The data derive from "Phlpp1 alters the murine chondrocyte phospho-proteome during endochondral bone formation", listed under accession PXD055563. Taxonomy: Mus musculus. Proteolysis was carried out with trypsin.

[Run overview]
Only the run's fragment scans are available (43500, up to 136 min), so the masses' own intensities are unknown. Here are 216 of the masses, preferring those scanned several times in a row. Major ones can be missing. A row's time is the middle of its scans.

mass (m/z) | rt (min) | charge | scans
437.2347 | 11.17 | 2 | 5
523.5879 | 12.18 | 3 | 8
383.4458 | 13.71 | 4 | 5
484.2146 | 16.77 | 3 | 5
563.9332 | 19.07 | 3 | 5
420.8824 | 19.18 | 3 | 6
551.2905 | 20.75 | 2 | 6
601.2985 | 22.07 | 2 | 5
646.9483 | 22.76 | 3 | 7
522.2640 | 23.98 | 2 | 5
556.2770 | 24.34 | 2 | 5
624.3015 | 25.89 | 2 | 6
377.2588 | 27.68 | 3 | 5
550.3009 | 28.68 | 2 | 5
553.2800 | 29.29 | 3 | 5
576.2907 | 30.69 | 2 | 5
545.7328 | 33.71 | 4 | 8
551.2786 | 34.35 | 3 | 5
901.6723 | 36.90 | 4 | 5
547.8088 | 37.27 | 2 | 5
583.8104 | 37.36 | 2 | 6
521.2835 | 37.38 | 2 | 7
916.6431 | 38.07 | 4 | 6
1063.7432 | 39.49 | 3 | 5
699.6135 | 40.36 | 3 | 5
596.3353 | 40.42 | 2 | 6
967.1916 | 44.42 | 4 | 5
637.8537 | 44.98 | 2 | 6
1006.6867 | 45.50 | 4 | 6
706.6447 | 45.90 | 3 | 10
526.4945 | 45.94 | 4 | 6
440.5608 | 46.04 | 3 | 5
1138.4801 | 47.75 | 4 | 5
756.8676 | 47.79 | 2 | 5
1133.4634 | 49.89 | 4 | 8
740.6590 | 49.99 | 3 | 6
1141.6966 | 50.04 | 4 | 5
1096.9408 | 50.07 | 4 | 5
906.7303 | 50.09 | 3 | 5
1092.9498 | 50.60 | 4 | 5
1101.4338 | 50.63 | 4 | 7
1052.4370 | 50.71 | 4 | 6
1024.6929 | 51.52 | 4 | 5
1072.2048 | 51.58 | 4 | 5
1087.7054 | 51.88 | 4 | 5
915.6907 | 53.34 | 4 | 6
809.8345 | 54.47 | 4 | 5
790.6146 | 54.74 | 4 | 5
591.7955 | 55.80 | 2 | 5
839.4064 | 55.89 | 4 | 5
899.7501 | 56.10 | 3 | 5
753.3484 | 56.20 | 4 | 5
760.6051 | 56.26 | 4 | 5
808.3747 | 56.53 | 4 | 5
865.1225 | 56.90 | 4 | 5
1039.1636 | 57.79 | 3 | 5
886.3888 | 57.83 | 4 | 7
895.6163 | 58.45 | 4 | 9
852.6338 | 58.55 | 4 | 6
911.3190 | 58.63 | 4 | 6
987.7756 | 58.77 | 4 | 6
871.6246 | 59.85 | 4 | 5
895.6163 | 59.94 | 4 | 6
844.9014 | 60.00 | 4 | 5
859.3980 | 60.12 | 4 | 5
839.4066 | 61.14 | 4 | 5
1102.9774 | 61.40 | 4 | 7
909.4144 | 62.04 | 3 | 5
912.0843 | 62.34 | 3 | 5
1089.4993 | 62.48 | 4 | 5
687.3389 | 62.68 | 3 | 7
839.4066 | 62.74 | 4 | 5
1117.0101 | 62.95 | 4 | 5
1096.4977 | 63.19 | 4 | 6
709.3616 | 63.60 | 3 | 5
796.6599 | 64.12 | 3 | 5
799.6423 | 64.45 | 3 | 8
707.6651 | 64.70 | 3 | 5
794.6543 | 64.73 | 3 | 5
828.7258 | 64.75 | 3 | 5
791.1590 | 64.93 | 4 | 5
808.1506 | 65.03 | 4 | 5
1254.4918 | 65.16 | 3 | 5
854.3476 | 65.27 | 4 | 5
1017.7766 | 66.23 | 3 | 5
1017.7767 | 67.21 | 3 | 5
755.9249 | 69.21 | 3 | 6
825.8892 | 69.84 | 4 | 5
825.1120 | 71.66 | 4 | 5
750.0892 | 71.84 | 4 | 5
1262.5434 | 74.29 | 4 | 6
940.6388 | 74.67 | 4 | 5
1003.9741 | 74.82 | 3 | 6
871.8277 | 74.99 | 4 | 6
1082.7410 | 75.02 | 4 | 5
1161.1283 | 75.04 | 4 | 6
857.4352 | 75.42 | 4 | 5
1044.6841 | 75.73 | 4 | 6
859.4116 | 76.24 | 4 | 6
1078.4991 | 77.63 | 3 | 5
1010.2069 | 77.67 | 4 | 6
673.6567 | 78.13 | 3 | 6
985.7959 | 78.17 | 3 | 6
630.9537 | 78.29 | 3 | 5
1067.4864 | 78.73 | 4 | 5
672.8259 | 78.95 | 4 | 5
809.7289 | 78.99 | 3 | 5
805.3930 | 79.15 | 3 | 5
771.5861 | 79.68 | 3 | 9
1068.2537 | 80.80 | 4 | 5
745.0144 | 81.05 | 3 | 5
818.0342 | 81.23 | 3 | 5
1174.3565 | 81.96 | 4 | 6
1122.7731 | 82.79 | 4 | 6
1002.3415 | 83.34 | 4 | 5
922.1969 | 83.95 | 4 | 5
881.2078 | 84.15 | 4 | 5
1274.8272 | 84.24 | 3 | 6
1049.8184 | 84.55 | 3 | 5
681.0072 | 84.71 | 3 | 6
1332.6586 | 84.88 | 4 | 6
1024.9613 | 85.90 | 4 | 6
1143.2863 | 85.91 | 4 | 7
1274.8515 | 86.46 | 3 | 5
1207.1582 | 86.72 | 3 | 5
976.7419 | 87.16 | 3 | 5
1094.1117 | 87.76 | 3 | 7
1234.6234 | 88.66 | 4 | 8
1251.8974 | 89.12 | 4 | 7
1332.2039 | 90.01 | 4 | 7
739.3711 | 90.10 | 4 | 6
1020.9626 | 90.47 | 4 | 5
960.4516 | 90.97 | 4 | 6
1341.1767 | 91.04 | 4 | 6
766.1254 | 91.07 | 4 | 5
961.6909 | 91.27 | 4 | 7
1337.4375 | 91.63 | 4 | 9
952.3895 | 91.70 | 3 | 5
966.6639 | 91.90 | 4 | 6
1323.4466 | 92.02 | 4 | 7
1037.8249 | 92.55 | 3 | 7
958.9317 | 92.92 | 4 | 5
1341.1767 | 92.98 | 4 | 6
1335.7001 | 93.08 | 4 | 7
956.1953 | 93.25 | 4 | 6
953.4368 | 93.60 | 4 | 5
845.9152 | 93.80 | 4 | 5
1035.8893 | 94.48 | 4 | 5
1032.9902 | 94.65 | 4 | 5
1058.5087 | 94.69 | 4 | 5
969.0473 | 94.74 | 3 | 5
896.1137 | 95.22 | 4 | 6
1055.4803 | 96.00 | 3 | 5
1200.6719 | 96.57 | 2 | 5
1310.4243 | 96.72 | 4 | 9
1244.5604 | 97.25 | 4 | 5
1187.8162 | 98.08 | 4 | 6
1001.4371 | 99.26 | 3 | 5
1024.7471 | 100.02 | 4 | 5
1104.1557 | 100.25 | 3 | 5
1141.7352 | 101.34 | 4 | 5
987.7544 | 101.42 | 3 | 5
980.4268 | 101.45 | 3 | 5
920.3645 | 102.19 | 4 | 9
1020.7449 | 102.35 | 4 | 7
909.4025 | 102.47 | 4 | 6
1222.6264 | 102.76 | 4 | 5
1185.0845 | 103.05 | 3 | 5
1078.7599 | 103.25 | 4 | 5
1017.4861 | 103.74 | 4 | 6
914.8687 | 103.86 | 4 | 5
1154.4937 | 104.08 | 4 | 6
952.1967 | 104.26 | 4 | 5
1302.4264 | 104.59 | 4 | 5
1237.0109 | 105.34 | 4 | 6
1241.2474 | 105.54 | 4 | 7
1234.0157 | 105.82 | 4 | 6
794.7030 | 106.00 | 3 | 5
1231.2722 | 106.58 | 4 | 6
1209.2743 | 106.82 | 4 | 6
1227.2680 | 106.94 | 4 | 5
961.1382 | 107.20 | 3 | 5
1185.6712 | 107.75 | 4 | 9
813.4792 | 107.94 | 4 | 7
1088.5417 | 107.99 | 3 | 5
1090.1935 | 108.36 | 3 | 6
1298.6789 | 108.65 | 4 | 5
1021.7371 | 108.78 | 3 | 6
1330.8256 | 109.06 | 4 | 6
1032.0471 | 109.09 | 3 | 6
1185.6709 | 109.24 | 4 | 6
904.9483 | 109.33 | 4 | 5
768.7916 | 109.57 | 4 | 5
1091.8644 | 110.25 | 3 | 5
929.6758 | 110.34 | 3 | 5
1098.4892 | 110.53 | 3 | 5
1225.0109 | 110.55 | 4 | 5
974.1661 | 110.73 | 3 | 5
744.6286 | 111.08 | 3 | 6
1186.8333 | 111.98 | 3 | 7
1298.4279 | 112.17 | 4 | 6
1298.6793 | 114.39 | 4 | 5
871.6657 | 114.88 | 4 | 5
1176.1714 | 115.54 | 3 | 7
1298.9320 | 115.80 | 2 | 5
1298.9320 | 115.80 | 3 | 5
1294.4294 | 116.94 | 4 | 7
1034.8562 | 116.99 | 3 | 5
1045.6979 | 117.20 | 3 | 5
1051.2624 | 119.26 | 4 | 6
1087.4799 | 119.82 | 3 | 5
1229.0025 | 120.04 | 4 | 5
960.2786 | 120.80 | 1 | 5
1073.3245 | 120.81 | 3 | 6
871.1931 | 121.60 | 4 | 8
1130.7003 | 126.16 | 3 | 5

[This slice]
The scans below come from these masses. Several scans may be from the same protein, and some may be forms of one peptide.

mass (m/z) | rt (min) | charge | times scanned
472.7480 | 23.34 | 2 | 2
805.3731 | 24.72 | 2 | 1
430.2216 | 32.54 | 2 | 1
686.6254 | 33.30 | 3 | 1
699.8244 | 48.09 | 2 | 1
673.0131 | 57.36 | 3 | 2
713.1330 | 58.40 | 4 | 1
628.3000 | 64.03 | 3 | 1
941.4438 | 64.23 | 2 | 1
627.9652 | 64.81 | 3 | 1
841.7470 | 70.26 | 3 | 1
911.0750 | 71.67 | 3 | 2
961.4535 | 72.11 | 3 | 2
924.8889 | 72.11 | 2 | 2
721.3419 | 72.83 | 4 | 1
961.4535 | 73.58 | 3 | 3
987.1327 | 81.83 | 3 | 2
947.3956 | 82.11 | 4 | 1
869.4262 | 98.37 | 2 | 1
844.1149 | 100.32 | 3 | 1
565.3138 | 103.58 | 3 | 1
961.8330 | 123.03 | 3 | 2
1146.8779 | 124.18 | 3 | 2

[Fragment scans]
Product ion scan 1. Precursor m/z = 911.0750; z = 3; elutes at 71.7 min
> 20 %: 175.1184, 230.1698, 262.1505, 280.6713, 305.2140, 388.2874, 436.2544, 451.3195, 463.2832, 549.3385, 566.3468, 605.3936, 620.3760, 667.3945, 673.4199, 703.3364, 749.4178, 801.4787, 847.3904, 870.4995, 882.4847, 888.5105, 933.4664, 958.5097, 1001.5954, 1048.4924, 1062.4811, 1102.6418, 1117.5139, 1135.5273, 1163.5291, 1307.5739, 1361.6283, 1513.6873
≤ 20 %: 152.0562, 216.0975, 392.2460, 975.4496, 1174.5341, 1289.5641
Candidate peptides: {"(tmtpro)-MLAES(ph)DDSGDEESVSQTDK(tmtpro)": "secure"}
Source protein: Oxysterol-binding protein 1 (Osbp, Q3B7Z2)
Assignments: 216.0975 (int(SQ)), 305.2140 (whole tag), 436.2544 (b1), 451.3195 (y1), 549.3385 (b2), 566.3468 (y2), 620.3760 (b3), 667.3945 (y3), 749.4178 (b4), 882.4847 (y5), 933.4664 (b6-H3PO4), 1048.4924 (b7-H3PO4), 1135.5273 (b8-H3PO4), 1307.5739 (b10-H3PO4)

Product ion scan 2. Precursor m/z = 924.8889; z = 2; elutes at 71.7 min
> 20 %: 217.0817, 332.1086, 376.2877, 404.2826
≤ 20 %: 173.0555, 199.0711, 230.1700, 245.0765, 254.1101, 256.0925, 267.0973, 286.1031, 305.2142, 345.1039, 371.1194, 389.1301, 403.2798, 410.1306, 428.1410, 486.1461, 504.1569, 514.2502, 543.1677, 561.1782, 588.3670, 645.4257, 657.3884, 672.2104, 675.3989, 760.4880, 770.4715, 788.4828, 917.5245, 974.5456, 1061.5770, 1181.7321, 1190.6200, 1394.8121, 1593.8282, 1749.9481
Candidate peptides: {"(tmtpro)-VPSSLEGSEGDGDT(ph)D": "secure"}
Source protein: Pseudouridylate synthase 1 homolog (Pus1, Q9WU56)
Assignments: 173.0555 (int(GD)), 217.0817 (y2-H3PO4), 305.2142 (whole tag), 332.1086 (y3-H3PO4), 345.1039 (int(GDGD)), 376.2877 (a1), 389.1301 (y4-H3PO4), 404.2826 (b1), 504.1569 (y5-H3PO4), 514.2502 (int(PSSLE)), 561.1782 (y6-H3PO4), 588.3670 (b3), 657.3884 (b4-H2O), 675.3989 (b4), 760.4880 (a5), 770.4715 (b5-H2O), 788.4828 (b5), 917.5245 (b6), 974.5456 (b7), 1061.5770 (b8), 1190.6200 (b9)

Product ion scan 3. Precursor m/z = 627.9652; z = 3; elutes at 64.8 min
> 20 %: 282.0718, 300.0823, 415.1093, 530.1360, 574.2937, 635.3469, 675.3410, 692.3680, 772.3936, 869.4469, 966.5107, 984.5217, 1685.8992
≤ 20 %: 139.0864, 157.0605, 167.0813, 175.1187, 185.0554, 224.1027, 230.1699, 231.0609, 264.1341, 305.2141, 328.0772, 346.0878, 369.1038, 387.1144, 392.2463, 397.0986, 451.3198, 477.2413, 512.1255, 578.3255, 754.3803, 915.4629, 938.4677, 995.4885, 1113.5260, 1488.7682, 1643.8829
Candidate peptides: {"(tmtpro)-SWGGPGS(ph)PPTPSGTGR": "secure"}
Source protein: Sesquipedalian-2 (Pheta2, Q14B98)
Assignments: 175.1187 (y1), 305.2141 (whole tag), 392.2463 (b1), 477.2413 (y5), 574.2937 (y6), 578.3255 (b2), 635.3469 (b3), 675.3410 (y7), 692.3680 (b4), 754.3803 (y8-H2O), 772.3936 (y8), 869.4469 (y9), 915.4629 (b7-H3PO4), 938.4677 (y10-H3PO4), 995.4885 (y11-H3PO4)

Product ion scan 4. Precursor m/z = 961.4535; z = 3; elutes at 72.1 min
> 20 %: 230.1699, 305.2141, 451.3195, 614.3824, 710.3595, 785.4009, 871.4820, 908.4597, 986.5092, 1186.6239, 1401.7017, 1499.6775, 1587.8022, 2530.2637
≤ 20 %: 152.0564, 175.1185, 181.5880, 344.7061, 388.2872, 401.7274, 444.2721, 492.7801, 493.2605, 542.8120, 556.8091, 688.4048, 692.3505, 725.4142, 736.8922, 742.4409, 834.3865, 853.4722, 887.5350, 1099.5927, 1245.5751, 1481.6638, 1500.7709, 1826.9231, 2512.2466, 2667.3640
Candidate peptides: {"(tmtpro)-RTGS(ph)NIS(ph)GASSDVSLDEQYK(tmtpro)": "outside chance", "(tmtpro)-RTGS(ph)NISGASS(ph)DVSLDEQYK(tmtpro)": "outside chance", "(tmtpro)-RTGS(ph)NISGAS(ph)SDVSLDEQYK(tmtpro)": "outside chance", "(tmtpro)-RTGS(ph)NISGASSDVS(ph)LDEQYK(tmtpro)": "outside chance"}
Same sequence; the site is what is uncertain.
Source protein: Oxysterol-binding protein 1 (Osbp, Q3B7Z2)
Assignments for the first candidate: 305.2141 (whole tag), 344.7061 (b4-H3PO4^2+), 401.7274 (b5-H3PO4^2+), 451.3195 (y1), 614.3824 (y2), 688.4048 (b4-H3PO4), 692.3505 (y9-NH3^2+), 725.4142 (y3-NH3), 742.4409 (y3), 853.4722 (y4-H2O), 871.4820 (y4), 986.5092 (y5), 1099.5927 (y6), 1186.6239 (y7), 1499.6775 (b12-H3PO4)

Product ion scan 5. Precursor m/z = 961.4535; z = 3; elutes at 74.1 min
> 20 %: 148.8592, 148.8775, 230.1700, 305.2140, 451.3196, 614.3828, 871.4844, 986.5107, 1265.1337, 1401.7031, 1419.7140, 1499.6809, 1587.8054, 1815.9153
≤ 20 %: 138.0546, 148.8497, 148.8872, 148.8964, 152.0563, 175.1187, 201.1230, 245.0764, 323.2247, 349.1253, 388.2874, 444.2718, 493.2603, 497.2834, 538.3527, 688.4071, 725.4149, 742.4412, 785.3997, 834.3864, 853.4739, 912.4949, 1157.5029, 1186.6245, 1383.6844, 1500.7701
Candidate peptides: {"(tmtpro)-RTGSNISGAS(ph)S(ph)DVSLDEQYK(tmtpro)": "outside chance", "(tmtpro)-RTGSNIS(ph)GASS(ph)DVSLDEQYK(tmtpro)": "outside chance", "(tmtpro)-RTGSNIS(ph)GAS(ph)SDVSLDEQYK(tmtpro)": "outside chance", "(tmtpro)-RTGS(ph)NIS(ph)GASSDVSLDEQYK(tmtpro)": "outside chance"}
Same sequence; the site is what is uncertain.
Source protein: Oxysterol-binding protein 1 (Osbp, Q3B7Z2), if the peptide is right
Assignments for the first candidate: 305.2140 (whole tag), 451.3196 (y1), 614.3828 (y2), 688.4071 (b4-H2O), 725.4149 (y3-NH3), 742.4412 (y3), 853.4739 (y4-H2O), 871.4844 (y4), 986.5107 (y5), 1186.6245 (y7), 1383.6844 (y9-NH3), 1499.6809 (b12-H3PO4)

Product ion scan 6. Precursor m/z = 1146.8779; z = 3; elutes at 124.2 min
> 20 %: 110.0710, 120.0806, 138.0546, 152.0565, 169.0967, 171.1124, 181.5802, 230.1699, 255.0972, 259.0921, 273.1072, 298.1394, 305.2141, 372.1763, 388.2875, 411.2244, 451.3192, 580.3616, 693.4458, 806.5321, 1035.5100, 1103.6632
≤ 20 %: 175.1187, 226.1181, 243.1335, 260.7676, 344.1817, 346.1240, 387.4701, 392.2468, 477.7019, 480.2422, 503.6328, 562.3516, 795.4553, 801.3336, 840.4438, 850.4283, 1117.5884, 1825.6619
Candidate peptides: {"(ac)-TEVLDLHGQDSDGGSEEMVLT(ph)PAELIEK(tmtpro)": "favoured", "(ac)-TEVLDLHGQDS(ph)DGGSEEMVLTPAELIEK(tmtpro)": "outside chance", "(ac)-TEVLDLHGQDSDGGS(ph)EEMVLTPAELIEK(tmtpro)": "outside chance"}
Same sequence; the site is what is uncertain.
Source protein: DNA replication complex GINS protein SLD5 (Gins4, Q99LZ3)
Assignments for the first candidate: 110.0710 (imm H), 169.0967 (int(PA)), 243.1335 (int(EL)), 255.0972 (b2-H2O), 259.0921 (int(EE)), 273.1072 (b2), 298.1394 (int(PAE)), 305.2141 (whole tag), 344.1817 (a3), 346.1240 (int(SEE)), 372.1763 (b3), 411.2244 (int(PAEL)), 451.3192 (y1), 562.3516 (y2-H2O), 580.3616 (y2), 693.4458 (y3), 806.5321 (y4), 850.4283 (b7), 1035.5100 (b9), 1103.6632 (y7)

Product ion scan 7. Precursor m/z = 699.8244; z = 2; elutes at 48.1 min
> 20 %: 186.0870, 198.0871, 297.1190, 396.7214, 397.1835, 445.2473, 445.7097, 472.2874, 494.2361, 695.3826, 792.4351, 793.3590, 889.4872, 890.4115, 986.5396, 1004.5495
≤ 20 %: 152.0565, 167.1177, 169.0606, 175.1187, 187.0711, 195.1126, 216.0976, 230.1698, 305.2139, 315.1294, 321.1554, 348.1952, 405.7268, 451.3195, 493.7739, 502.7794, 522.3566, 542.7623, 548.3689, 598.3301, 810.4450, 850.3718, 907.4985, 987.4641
Candidate peptides: {"(ac)-GSQPPPPGS(ph)PLSR": "secure"}
Source protein: E3 ubiquitin-protein ligase Topors (Topors, Q80Z37)
Assignments: 167.1177 (int(PP-CO)), 169.0606 (b2-H2O), 175.1187 (y1), 187.0711 (b2), 195.1126 (int(PP)), 198.0871 (int(SQ-H2O)), 216.0976 (int(SQ)), 297.1190 (b3-H2O), 315.1294 (b3), 348.1952 (y7-H3PO4^2+), 396.7214 (y8-H3PO4^2+), 397.1835 (y7^2+), 445.2473 (y9-H3PO4^2+), 445.7097 (y8^2+), 472.2874 (y4), 493.7739 (y10-H3PO4^2+), 494.2361 (y9^2+), 542.7623 (y10^2+), 598.3301 (y6-H3PO4), 695.3826 (y7-H3PO4), 792.4351 (y8-H3PO4), 793.3590 (y7), 889.4872 (y9-H3PO4), 890.4115 (y8), 986.5396 (y10-H3PO4), 987.4641 (y9)

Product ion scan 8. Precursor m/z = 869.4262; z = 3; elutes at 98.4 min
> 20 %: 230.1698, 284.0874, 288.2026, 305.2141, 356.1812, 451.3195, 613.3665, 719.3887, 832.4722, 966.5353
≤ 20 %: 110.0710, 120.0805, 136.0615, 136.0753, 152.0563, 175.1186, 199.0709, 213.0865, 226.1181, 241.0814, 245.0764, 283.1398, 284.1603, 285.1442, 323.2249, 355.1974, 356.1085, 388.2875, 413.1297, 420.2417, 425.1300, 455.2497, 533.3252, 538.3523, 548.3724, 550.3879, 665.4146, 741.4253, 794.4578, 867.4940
Candidate peptides: {"(tmtpro)-DLADLPAGGS(ph)ETEPQGAPIDLR": "uncertain", "(tmtpro)-DLADLPAGGSET(ph)EPQGAPIDLR": "outside chance"}
Same sequence; the site is what is uncertain.
Source protein: Solute carrier family 38 member 10 (Slc38a10, Q5I012)
Assignments for the first candidate: 175.1186 (y1), 226.1181 (int(PAG)), 283.1398 (int(PQG)), 288.2026 (y2), 305.2141 (whole tag), 420.2417 (b1), 533.3252 (b2), 613.3665 (y5), 719.3887 (b4), 741.4253 (y7), 832.4722 (b5), 966.5353 (y9)

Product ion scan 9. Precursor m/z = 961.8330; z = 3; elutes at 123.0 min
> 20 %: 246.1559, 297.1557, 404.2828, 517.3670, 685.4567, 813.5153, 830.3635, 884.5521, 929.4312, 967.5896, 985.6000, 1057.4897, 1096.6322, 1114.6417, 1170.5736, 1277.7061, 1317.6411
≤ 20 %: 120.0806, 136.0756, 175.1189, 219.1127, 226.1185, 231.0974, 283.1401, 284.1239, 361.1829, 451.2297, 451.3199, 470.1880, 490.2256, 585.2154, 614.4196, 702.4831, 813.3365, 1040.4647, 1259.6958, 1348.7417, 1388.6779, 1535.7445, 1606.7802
Candidate peptides: {"(tmtpro)-VLPAQATEYAFAFIQVPQDEDAR": "secure"}
Source protein: Staphylococcal nuclease domain-containing protein 1 (Snd1, Q78PY7)
Assignments: 120.0806 (imm F), 136.0756 (imm Y), 175.1189 (y1), 219.1127 (int(AF)), 226.1185 (int(PQ)), 231.0974 (int(TE)), 246.1559 (y2), 297.1557 (int(PAQ)), 361.1829 (y3), 404.2828 (b1), 470.1880 (int(PQDE)), 490.2256 (y4), 517.3670 (b2), 585.2154 (int(PQDED)), 614.4196 (b3), 685.4567 (b4), 813.3365 (y7-NH3), 813.5153 (b5), 830.3635 (y7), 884.5521 (b6), 929.4312 (y8), 967.5896 (b7-H2O), 985.6000 (b7), 1040.4647 (y9-NH3), 1057.4897 (y9), 1096.6322 (b8-H2O), 1114.6417 (b8), 1170.5736 (y10), 1259.6958 (b9-H2O), 1277.7061 (b9), 1317.6411 (y11), 1348.7417 (b10), 1388.6779 (y12), 1535.7445 (y13), 1606.7802 (y14)

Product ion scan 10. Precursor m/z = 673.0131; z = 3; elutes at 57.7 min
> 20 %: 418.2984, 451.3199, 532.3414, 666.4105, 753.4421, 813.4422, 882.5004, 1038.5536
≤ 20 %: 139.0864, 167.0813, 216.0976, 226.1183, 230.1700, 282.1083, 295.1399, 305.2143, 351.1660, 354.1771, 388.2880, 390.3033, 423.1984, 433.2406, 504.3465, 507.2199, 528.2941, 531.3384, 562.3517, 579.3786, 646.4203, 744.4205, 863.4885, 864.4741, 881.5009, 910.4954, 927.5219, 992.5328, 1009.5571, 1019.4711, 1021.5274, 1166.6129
Candidate peptides: {"(tmtpro)-LNPDS(ph)PQQSSQK(tmtpro)": "secure"}
Source protein: Holliday junction recognition protein (Hjurp, Q6PG16)
Assignments: 216.0976 (int(QS)), 226.1183 (int(PQ)), 305.2143 (whole tag), 354.1771 (int(PQQ)), 390.3033 (a1), 418.2984 (b1), 451.3199 (y1), 504.3465 (a2), 532.3414 (b2), 562.3517 (y2-NH3), 579.3786 (y2), 666.4105 (y3), 744.4205 (b4), 753.4421 (y4), 813.4422 (b5-H3PO4), 863.4885 (y5-H2O), 864.4741 (y5-NH3), 881.5009 (y5), 910.4954 (b6-H3PO4), 992.5328 (y6-NH3), 1009.5571 (y6), 1038.5536 (b7-H3PO4), 1166.6129 (b8-H3PO4)

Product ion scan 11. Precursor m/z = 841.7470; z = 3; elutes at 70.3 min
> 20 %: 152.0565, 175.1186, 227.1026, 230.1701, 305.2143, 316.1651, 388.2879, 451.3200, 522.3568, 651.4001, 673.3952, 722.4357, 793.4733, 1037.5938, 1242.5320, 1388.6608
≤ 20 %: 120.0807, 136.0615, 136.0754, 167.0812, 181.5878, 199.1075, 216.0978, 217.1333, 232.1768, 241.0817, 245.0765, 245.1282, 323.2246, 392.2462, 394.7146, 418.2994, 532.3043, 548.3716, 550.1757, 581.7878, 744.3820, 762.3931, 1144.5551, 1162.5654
Candidate peptides: {"(tmtpro)-RET(ph)DGSETPEPFAAEAK(tmtpro)": "favoured", "(tmtpro)-RETDGSET(ph)PEPFAAEAK(tmtpro)": "outside chance", "(tmtpro)-RETDGS(ph)ETPEPFAAEAK(tmtpro)": "outside chance"}
Same sequence; the site is what is uncertain.
Source protein: Staphylococcal nuclease domain-containing protein 1 (Snd1, Q78PY7)
Assignments for the first candidate: 120.0807 (imm F), 199.1075 (int(TP)), 217.1333 (int(PF-CO)), 227.1026 (int(PE)), 245.1282 (int(PF)), 305.2143 (whole tag), 316.1651 (int(PFA)), 394.7146 (b4-H3PO4^2+), 451.3200 (y1), 522.3568 (y2), 581.7878 (b8-H3PO4^2+), 651.4001 (y3), 673.3952 (b3-H3PO4), 722.4357 (y4), 793.4733 (y5), 1037.5938 (y7), 1162.5654 (b8-H3PO4), 1242.5320 (b8-H2O), 1388.6608 (b10-H3PO4)

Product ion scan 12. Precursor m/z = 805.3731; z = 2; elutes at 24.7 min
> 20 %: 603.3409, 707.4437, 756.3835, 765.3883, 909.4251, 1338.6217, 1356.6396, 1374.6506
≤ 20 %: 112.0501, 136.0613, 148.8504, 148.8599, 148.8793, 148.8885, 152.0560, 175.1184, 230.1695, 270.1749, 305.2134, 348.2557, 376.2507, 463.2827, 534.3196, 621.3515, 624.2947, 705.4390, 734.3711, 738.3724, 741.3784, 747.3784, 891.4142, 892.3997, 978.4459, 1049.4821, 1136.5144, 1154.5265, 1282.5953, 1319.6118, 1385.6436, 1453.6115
Candidate peptides: {"(tmtpro)-ASAS(ph)PSTSSTSSR": "probable"}
Source protein: Phosphatase and actin regulator (Phactr2, Q91VK6)
Assignments: 175.1184 (y1), 305.2134 (whole tag), 348.2557 (a1), 376.2507 (b1), 463.2827 (b2), 534.3196 (b3), 603.3409 (b4-H3PO4), 624.2947 (y6), 756.3835 (p-H3PO4^2+), 891.4142 (y9-H2O), 892.3997 (y9-NH3), 909.4251 (y9), 978.4459 (y10-H3PO4), 1049.4821 (y11-H3PO4), 1136.5144 (y12-H3PO4)

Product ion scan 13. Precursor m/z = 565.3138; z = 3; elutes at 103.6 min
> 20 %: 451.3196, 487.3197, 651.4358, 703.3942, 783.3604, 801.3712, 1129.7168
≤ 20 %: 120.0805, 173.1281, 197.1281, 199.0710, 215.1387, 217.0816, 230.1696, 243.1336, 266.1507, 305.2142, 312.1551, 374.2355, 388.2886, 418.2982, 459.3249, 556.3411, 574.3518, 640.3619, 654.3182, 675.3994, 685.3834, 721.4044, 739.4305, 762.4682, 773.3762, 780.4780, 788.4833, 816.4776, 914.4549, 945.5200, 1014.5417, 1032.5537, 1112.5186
Candidate peptides: {"(tmtpro)-S(ph)LSELESLK(tmtpro)": "secure"}
Source protein: Oxysterol-binding protein 1 (Osbp, Q3B7Z2)
Assignments: 199.0710 (int(SE-H2O)), 215.1387 (int(EL-CO)), 217.0816 (int(SE)), 243.1336 (int(EL)), 305.2142 (whole tag), 451.3196 (y1), 487.3197 (b2-H3PO4), 574.3518 (b3-H3PO4), 651.4358 (y3), 654.3182 (b3-H2O), 703.3942 (b4-H3PO4), 762.4682 (y4-H2O), 773.3762 (a4), 780.4780 (y4), 783.3604 (b4-H2O), 801.3712 (b4), 816.4776 (b5-H3PO4), 914.4549 (b5), 945.5200 (b6-H3PO4), 1032.5537 (b7-H3PO4), 1112.5186 (b7-H2O)

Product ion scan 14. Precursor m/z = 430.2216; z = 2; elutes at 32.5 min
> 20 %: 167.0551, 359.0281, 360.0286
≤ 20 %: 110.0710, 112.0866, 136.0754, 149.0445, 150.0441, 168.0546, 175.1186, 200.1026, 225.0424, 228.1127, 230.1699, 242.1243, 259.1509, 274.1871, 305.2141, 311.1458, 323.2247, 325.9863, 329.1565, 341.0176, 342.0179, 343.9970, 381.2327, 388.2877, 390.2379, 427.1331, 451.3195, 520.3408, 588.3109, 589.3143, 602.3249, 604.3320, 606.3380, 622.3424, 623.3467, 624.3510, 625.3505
Candidate peptides: unidentified

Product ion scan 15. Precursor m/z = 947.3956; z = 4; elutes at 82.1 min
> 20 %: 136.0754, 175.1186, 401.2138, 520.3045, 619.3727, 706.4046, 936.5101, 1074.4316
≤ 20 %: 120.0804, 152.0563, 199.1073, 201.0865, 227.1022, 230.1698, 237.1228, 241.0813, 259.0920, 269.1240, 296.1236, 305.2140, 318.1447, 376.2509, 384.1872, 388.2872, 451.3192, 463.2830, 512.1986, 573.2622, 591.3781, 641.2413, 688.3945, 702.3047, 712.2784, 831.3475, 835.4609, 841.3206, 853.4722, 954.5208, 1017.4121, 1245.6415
Candidate peptides: {"(tmtpro)-ASGVSFTYQPES(ph)SEEAEAEDDVGGEEEGDPER": "uncertain", "(tmtpro)-ASGVSFTYQPESS(ph)EEAEAEDDVGGEEEGDPER": "uncertain"}
Same sequence; the site is what is uncertain.
Source protein: Glutamate rich 1 (Erich1, E9PY43)
Assignments for the first candidate: 120.0804 (imm F), 136.0754 (imm Y), 175.1186 (y1), 199.1073 (int(PE-CO)), 201.0865 (int(EA)), 227.1022 (int(PE)), 241.0813 (int(EE-H2O)), 259.0920 (int(EE)), 305.2140 (whole tag), 376.2509 (b1), 384.1872 (y3-NH3), 401.2138 (y3), 463.2830 (b2), 520.3045 (b3), 573.2622 (y5), 591.3781 (a4), 619.3727 (b4), 688.3945 (b5-H2O), 702.3047 (y6), 706.4046 (b5), 831.3475 (y7), 835.4609 (b6-H2O), 853.4722 (b6), 936.5101 (b7-H2O), 954.5208 (b7), 1017.4121 (y9), 1074.4316 (y10), 1245.6415 (b9)

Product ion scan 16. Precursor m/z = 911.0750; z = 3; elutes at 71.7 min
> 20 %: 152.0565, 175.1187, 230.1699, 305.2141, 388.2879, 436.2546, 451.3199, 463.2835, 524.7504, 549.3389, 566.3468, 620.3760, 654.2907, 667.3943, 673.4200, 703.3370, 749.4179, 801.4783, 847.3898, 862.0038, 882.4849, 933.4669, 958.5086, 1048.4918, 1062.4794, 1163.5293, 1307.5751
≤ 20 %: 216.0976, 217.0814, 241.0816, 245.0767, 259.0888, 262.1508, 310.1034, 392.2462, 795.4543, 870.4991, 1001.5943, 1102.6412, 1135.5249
The same precursor as scan 1 and at about the same time. Shared peaks include scan 1's b1, b2, b3, b4, y1, y2, y3 and y5.
Candidate peptides: {"(tmtpro)-MLAES(ph)DDSGDEESVSQTDK(tmtpro)": "secure"}
Source protein: Oxysterol-binding protein 1 (Osbp, Q3B7Z2)
Assignments: 216.0976 (int(SQ)), 217.0814 (int(ES)), 245.0767 (int(DE)), 305.2141 (whole tag), 436.2546 (b1), 451.3199 (y1), 549.3389 (b2), 566.3468 (y2), 620.3760 (b3), 667.3943 (y3), 749.4179 (b4), 795.4543 (y4), 882.4849 (y5), 933.4669 (b6-H3PO4), 1048.4918 (b7-H3PO4), 1135.5249 (b8-H3PO4), 1307.5751 (b10-H3PO4)

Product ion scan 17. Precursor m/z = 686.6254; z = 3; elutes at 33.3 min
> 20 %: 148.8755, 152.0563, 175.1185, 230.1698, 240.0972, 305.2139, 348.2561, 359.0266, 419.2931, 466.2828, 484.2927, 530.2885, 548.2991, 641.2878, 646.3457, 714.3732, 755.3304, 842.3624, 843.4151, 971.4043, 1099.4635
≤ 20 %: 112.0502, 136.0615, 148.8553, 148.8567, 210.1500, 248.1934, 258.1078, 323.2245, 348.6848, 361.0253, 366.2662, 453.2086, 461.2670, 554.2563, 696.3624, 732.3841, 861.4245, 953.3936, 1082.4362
Candidate peptides: {"(tmtpro)-SSS(ph)PSEQESNSTYDR": "uncertain", "(tmtpro)-SS(ph)SPSEQESNSTYDR": "outside chance", "(tmtpro)-S(ph)SSPSEQESNSTYDR": "outside chance"}
Same sequence; the site is what is uncertain.
Source protein: Discoidin domain-containing receptor 2 (Ddr2, Q62371)
Assignments for the first candidate: 175.1185 (y1), 240.0972 (int(EQ-H2O)), 258.1078 (int(EQ)), 305.2139 (whole tag), 453.2086 (y3), 461.2670 (b2-H2O), 548.2991 (b3-H3PO4), 554.2563 (y4), 641.2878 (y5), 732.3841 (b5-H3PO4), 755.3304 (y6), 842.3624 (y7), 861.4245 (b6-H3PO4), 953.3936 (y8-H2O), 971.4043 (y8), 1082.4362 (y9-NH3), 1099.4635 (y9)

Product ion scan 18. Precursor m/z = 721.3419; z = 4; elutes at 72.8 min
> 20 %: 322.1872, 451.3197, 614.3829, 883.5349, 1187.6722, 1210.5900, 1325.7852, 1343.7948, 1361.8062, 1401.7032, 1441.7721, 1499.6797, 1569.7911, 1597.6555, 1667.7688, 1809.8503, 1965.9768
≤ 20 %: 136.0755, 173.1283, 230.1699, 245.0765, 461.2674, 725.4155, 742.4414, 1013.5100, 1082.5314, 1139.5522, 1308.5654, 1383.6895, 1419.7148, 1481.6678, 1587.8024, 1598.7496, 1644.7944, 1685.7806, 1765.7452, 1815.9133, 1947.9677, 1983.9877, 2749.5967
Candidate peptides: {"(tmtpro)-RTGS(ph)NIS(ph)GASSDVSLDEQYK(tmtpro)": "favoured", "(tmtpro)-RT(ph)GSNIS(ph)GASSDVSLDEQYK(tmtpro)": "outside chance"}
Same sequence; the site is what is uncertain.
Source protein: Oxysterol-binding protein 1 (Osbp, Q3B7Z2)
Assignments for the first candidate: 136.0755 (imm Y), 245.0765 (int(DE)), 451.3197 (y1), 614.3829 (y2), 725.4155 (y3-NH3), 742.4414 (y3), 1013.5100 (b6), 1082.5314 (b7-H3PO4), 1139.5522 (b8-H3PO4), 1210.5900 (b9-H3PO4), 1308.5654 (b9), 1383.6895 (y9-NH3), 1499.6797 (b12-H3PO4), 1597.6555 (b12), 1598.7496 (b13-H3PO4), 1685.7806 (b14-H3PO4), 1765.7452 (b14-H2O)

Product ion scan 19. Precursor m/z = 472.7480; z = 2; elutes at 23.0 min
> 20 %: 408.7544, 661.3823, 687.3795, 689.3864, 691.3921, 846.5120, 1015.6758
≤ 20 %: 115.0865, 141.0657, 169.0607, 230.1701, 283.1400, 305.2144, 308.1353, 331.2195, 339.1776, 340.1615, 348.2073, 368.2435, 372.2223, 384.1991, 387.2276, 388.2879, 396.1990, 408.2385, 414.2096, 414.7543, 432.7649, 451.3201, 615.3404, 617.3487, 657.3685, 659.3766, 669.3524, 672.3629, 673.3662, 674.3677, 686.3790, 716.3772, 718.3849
Candidate peptides: {"(ac)-MVGFHRR": "probable"}
Source protein: Isoform 2 of Disco-interacting protein 2 homolog B (Dip2b, Q3UH60-2) (or a close relative)
Assignments: 331.2195 (y2), 615.3404 (y4), 672.3629 (y5)

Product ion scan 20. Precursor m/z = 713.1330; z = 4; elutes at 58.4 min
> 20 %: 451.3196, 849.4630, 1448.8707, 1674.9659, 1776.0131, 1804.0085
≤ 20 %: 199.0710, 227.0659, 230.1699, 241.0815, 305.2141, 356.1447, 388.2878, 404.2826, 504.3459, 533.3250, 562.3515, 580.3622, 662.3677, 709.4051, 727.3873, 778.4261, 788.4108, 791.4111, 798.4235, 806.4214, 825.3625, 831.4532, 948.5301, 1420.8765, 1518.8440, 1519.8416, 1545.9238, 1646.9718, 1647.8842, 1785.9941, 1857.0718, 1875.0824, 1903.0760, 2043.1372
Candidate peptides: {"(tmtpro)-K(tmtpro)RPEVTEPEEVAS(ph)EEK(tmtpro)": "secure"}
Source protein: Monocarboxylate transporter 4 (Slc16a3, P57787)
Assignments: 305.2141 (whole tag), 356.1447 (int(EPE)), 451.3196 (y1), 562.3515 (y2-H2O), 580.3622 (y2), 709.4051 (y3), 778.4261 (y4-H3PO4), 849.4630 (y5-H3PO4), 948.5301 (y6-H3PO4), 1420.8765 (a7), 1448.8707 (b7), 1545.9238 (b8), 1646.9718 (a9), 1674.9659 (b9), 1776.0131 (a10), 1785.9941 (b10-H2O), 1804.0085 (b10), 1875.0824 (a11), 1903.0760 (b11), 2043.1372 (b13-H3PO4)

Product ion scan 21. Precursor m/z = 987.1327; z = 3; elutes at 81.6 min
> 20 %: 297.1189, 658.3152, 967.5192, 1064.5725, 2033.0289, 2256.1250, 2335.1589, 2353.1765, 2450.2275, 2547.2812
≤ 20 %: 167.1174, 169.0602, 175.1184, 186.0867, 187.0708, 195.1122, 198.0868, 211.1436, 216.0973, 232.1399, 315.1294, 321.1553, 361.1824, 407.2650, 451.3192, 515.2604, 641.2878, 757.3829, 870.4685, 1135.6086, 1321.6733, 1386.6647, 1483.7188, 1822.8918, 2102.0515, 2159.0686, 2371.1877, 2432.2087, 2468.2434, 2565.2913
Relative to scan 7, the neutral mass is about 1560.74 Da heavier. The peaks in common include scan 7's b2, b3 and y1. Moved by the same mass: scan 7's y4 to 2033.0289 (y19 here).
Candidate peptides: {"(ac)-GSQPPPPGS(ph)PLSREEGEAPPLVPAEEGR": "probable"}
Source protein: E3 ubiquitin-protein ligase Topors (Topors, Q80Z37)
Assignments: 167.1174 (int(PP-CO)), 169.0602 (b2-H2O), 175.1184 (y1), 187.0708 (b2), 195.1122 (int(PP)), 198.0868 (int(SQ-H2O)), 211.1436 (int(PL)), 216.0973 (int(SQ)), 232.1399 (y2), 297.1189 (b3-H2O), 315.1294 (b3), 361.1824 (y3), 407.2650 (int(PPLV)), 641.2878 (y6-NH3), 658.3152 (y6), 757.3829 (y7), 870.4685 (y8), 967.5192 (y9), 1064.5725 (y10), 1135.6086 (y11), 1321.6733 (y13), 1822.8918 (y17), 2033.0289 (y19), 2102.0515 (y20-H3PO4), 2159.0686 (y21-H3PO4), 2256.1250 (y22-H3PO4), 2353.1765 (y23-H3PO4), 2450.2275 (y24-H3PO4), 2547.2812 (y25-H3PO4)

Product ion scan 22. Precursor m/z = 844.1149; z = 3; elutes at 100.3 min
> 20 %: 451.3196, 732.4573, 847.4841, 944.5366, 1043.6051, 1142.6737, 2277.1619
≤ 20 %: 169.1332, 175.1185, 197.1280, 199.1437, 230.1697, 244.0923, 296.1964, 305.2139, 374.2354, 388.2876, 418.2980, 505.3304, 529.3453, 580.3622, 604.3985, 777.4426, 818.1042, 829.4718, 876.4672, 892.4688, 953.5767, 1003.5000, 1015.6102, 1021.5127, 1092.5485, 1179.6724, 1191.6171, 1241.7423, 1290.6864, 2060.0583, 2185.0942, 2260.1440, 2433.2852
Candidate peptides: {"(tmtpro)-LSVQDPVVVVAEDS(ph)QEK(tmtpro)": "secure"}
Source protein: Solute carrier family 38 member 10 (Slc38a10, Q5I012)
Assignments: 169.1332 (int(PV-CO)), 197.1280 (int(PV)), 199.1437 (int(VV)), 244.0923 (int(QD)), 296.1964 (int(PVV)), 305.2139 (whole tag), 418.2980 (b1), 451.3196 (y1), 505.3304 (b2), 580.3622 (y2), 604.3985 (b3), 732.4573 (b4), 777.4426 (y4-H3PO4), 829.4718 (b5-H2O), 847.4841 (b5), 892.4688 (y5-H3PO4), 944.5366 (b6), 1015.6102 (a7), 1021.5127 (y6-H3PO4), 1043.6051 (b7), 1092.5485 (y7-H3PO4), 1142.6737 (b8), 1191.6171 (y8-H3PO4), 1241.7423 (b9), 1290.6864 (y9-H3PO4)

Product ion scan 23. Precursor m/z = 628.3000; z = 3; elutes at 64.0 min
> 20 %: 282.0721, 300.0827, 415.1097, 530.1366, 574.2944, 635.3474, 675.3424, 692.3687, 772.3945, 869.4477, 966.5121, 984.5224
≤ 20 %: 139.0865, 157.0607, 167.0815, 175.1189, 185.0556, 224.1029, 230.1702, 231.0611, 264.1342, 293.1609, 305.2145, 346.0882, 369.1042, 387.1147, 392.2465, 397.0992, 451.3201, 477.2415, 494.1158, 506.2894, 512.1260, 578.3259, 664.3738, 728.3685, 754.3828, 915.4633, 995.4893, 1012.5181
Candidate peptides: {"(tmtpro)-SWGGPGS(ph)PPTPSGTGR as its M+1 isotope": "secure"}
Source protein: Sesquipedalian-2 (Pheta2, Q14B98)
Assignments: 175.1189 (y1), 305.2145 (whole tag), 392.2465 (b1), 477.2415 (y5), 574.2944 (y6), 578.3259 (b2), 635.3474 (b3), 664.3738 (a4), 675.3424 (y7), 692.3687 (b4), 754.3828 (y8-H2O), 772.3945 (y8), 869.4477 (y9), 915.4633 (b7-H3PO4), 995.4893 (y11-H3PO4), 1012.5181 (b8-H3PO4)

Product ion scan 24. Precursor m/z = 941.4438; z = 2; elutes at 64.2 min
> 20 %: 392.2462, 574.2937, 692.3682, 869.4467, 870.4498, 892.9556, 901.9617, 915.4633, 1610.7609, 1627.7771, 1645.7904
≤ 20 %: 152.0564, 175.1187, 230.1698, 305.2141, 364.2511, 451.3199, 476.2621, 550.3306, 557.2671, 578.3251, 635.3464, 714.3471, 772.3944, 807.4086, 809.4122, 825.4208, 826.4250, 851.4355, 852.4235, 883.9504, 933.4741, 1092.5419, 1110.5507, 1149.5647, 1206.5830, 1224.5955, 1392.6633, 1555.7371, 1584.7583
The same neutral mass as scan 3, in a different charge state. Shared peaks include scan 3's b1, b2, b3, b4, y1, y6, y8 and y9.
Candidate peptides: {"(tmtpro)-SWGGPGS(ph)PPTPSGTGR": "secure"}
Source protein: Sesquipedalian-2 (Pheta2, Q14B98)
Assignments: 175.1187 (y1), 305.2141 (whole tag), 364.2511 (a1), 392.2462 (b1), 550.3306 (a2), 557.2671 (y6-NH3), 574.2937 (y6), 578.3251 (b2), 635.3464 (b3), 692.3682 (b4), 772.3944 (y8), 851.4355 (y9-H2O), 852.4235 (y9-NH3), 869.4467 (y9), 870.4498 (y9 13C), 915.4633 (b7-H3PO4), 1092.5419 (y12-H3PO4), 1149.5647 (y13-H3PO4), 1206.5830 (y14-H3PO4), 1392.6633 (y15-H3PO4)

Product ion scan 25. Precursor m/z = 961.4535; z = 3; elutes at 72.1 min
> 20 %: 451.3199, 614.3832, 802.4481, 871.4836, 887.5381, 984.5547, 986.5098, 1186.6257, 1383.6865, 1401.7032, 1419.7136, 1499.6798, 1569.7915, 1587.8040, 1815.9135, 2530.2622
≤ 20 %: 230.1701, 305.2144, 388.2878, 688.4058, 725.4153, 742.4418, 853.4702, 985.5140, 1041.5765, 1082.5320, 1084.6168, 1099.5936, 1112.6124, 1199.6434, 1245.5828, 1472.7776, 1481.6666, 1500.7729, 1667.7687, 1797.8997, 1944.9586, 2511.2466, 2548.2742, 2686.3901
Candidate peptides: {"(tmtpro)-RTGS(ph)NIS(ph)GASSDVSLDEQYK(tmtpro)": "outside chance", "(tmtpro)-RT(ph)GSNIS(ph)GASSDVSLDEQYK(tmtpro)": "outside chance", "(tmtpro)-RTGS(ph)NISGASS(ph)DVSLDEQYK(tmtpro)": "outside chance", "(tmtpro)-RTGS(ph)NISGAS(ph)SDVSLDEQYK(tmtpro)": "outside chance"}
Same sequence; the site is what is uncertain.
Source protein: Oxysterol-binding protein 1 (Osbp, Q3B7Z2), if the peptide is right
Assignments for the first candidate: 305.2144 (whole tag), 451.3199 (y1), 614.3832 (y2), 688.4058 (b4-H3PO4), 725.4153 (y3-NH3), 742.4418 (y3), 802.4481 (b5-H3PO4), 853.4702 (y4-H2O), 871.4836 (y4), 986.5098 (y5), 1082.5320 (b7-H3PO4), 1099.5936 (y6), 1186.6257 (y7), 1383.6865 (y9-NH3), 1499.6798 (b12-H3PO4)

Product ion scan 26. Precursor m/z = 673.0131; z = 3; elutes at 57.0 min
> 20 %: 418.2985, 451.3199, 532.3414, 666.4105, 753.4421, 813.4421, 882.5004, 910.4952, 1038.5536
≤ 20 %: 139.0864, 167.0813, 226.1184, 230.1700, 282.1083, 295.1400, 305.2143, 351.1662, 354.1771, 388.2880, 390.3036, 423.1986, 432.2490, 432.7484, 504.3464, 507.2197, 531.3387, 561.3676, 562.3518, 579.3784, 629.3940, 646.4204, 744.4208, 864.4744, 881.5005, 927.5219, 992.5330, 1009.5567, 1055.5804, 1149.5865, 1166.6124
Same precursor as scan 10. Recurring here: that scan's b2, b4, y1, y2, y3, y4, y5 and y6.
Candidate peptides: {"(tmtpro)-LNPDS(ph)PQQSSQK(tmtpro)": "secure"}
Source protein: Holliday junction recognition protein (Hjurp, Q6PG16)
Assignments: 226.1184 (int(PQ)), 305.2143 (whole tag), 354.1771 (int(PQQ)), 390.3036 (a1), 418.2985 (b1), 432.2490 (y5-H2O^2+), 432.7484 (y5-H2O^2+ 13C), 451.3199 (y1), 504.3464 (a2), 532.3414 (b2), 561.3676 (y2-H2O), 562.3518 (y2-NH3), 579.3784 (y2), 629.3940 (b3), 666.4105 (y3), 744.4208 (b4), 753.4421 (y4), 813.4421 (b5-H3PO4), 864.4744 (y5-NH3), 881.5005 (y5), 910.4952 (b6-H3PO4), 992.5330 (y6-NH3), 1009.5567 (y6), 1038.5536 (b7-H3PO4), 1166.6124 (b8-H3PO4)

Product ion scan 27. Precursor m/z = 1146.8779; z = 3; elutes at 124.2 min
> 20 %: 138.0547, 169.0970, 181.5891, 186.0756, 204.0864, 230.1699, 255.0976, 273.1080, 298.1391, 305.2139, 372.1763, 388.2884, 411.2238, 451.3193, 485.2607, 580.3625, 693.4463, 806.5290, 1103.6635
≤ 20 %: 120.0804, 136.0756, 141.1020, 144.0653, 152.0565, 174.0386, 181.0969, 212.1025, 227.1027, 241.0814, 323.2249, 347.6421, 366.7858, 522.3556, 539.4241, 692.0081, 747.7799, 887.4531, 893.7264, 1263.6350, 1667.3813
Candidate peptides: {"(ac)-TEVLDLHGQDSDGGSEEMVLT(ph)PAELIEK(tmtpro)": "uncertain", "(ac)-TEVLDLHGQDS(ph)DGGSEEMVLTPAELIEK(tmtpro)": "outside chance", "(ac)-TEVLDLHGQDSDGGS(ph)EEMVLTPAELIEK(tmtpro)": "outside chance"}
Same sequence; the site is what is uncertain.
Source protein: DNA replication complex GINS protein SLD5 (Gins4, Q99LZ3)
Assignments for the first candidate: 141.1020 (int(PA-CO)), 144.0653 (b1), 169.0970 (int(PA)), 255.0976 (b2-H2O), 273.1080 (b2), 298.1391 (int(PAE)), 305.2139 (whole tag), 372.1763 (b3), 411.2238 (int(PAEL)), 451.3193 (y1), 485.2607 (b4), 580.3625 (y2), 693.4463 (y3), 806.5290 (y4), 1103.6635 (y7)

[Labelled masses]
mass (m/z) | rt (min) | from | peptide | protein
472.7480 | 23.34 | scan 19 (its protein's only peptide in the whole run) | (ac)-MVGFHRR | Dip2b (or a close relative) (rests on one peptide)
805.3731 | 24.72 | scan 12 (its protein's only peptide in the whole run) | (tmtpro)-ASAS(ph)PSTSSTSSR | Phactr2 (rests on one peptide)
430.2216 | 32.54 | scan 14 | unassigned | -
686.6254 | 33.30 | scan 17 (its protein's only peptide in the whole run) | (tmtpro)-SSS(ph)PSEQESNSTYDR (site uncertain) | Ddr2 (rests on one peptide)
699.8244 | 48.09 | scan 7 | (ac)-GSQPPPPGS(ph)PLSR | Topors
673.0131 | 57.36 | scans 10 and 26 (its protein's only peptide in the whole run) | (tmtpro)-LNPDS(ph)PQQSSQK(tmtpro) | Hjurp (rests on one peptide)
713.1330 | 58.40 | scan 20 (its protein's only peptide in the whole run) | (tmtpro)-K(tmtpro)RPEVTEPEEVAS(ph)EEK(tmtpro) | Slc16a3 (rests on one peptide)
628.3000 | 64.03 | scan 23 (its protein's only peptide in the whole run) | (tmtpro)-SWGGPGS(ph)PPTPSGTGR as its M+1 isotope | Pheta2 (rests on one peptide)
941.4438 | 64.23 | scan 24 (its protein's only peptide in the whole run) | (tmtpro)-SWGGPGS(ph)PPTPSGTGR | Pheta2 (rests on one peptide)
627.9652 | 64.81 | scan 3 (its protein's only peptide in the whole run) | (tmtpro)-SWGGPGS(ph)PPTPSGTGR | Pheta2 (rests on one peptide)
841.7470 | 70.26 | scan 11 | (tmtpro)-RET(ph)DGSETPEPFAAEAK(tmtpro) (site uncertain) | Snd1
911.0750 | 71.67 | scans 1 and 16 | (tmtpro)-MLAES(ph)DDSGDEESVSQTDK(tmtpro) | Osbp
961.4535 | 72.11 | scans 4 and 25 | (tmtpro)-RTGS(ph)NIS(ph)GASSDVSLDEQYK(tmtpro) (only a guess) | Osbp, if the peptide is right
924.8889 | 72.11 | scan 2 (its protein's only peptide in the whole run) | (tmtpro)-VPSSLEGSEGDGDT(ph)D | Pus1 (rests on one peptide)
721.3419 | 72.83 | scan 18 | (tmtpro)-RTGS(ph)NIS(ph)GASSDVSLDEQYK(tmtpro) (site uncertain) | Osbp
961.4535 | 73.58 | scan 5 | (tmtpro)-RTGSNISGAS(ph)S(ph)DVSLDEQYK(tmtpro) (only a guess) | Osbp, if the peptide is right
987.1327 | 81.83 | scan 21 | (ac)-GSQPPPPGS(ph)PLSREEGEAPPLVPAEEGR | Topors
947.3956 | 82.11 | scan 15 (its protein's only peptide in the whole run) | (tmtpro)-ASGVSFTYQPES(ph)SEEAEAEDDVGGEEEGDPER (site uncertain) | Erich1 (rests on one peptide)
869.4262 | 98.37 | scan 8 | (tmtpro)-DLADLPAGGS(ph)ETEPQGAPIDLR (site uncertain) | Slc38a10
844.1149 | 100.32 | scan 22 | (tmtpro)-LSVQDPVVVVAEDS(ph)QEK(tmtpro) | Slc38a10
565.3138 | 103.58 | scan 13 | (tmtpro)-S(ph)LSELESLK(tmtpro) | Osbp
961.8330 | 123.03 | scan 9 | (tmtpro)-VLPAQATEYAFAFIQVPQDEDAR | Snd1
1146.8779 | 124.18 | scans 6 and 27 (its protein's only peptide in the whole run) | (ac)-TEVLDLHGQDSDGGSEEMVLT(ph)PAELIEK(tmtpro) (site uncertain) | Gins4 (rests on one peptide)

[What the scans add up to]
- Scans 1, 4, 13, 16 and 18: 3 peptides of Oxysterol-binding protein 1 (Osbp, Q3B7Z2). These scans cover residues 184-202, 236-244 and 374-393 of its 805 residues. Scans 5 and 25 may belong here too.
- Scans 7 and 21: 2 peptides of E3 ubiquitin-protein ligase Topors (Topors, Q80Z37). These scans cover residues 2-29 of its 1033 residues.
- Scans 8 and 22: 2 peptides of Solute carrier family 38 member 10 (Slc38a10, Q5I012). These scans cover residues 428-444 and 810-831 of its 1090 residues.
- Scans 9 and 11: 2 peptides of Staphylococcal nuclease domain-containing protein 1 (Snd1, Q78PY7). These scans cover residues 233-249 and 788-810 of its 910 residues.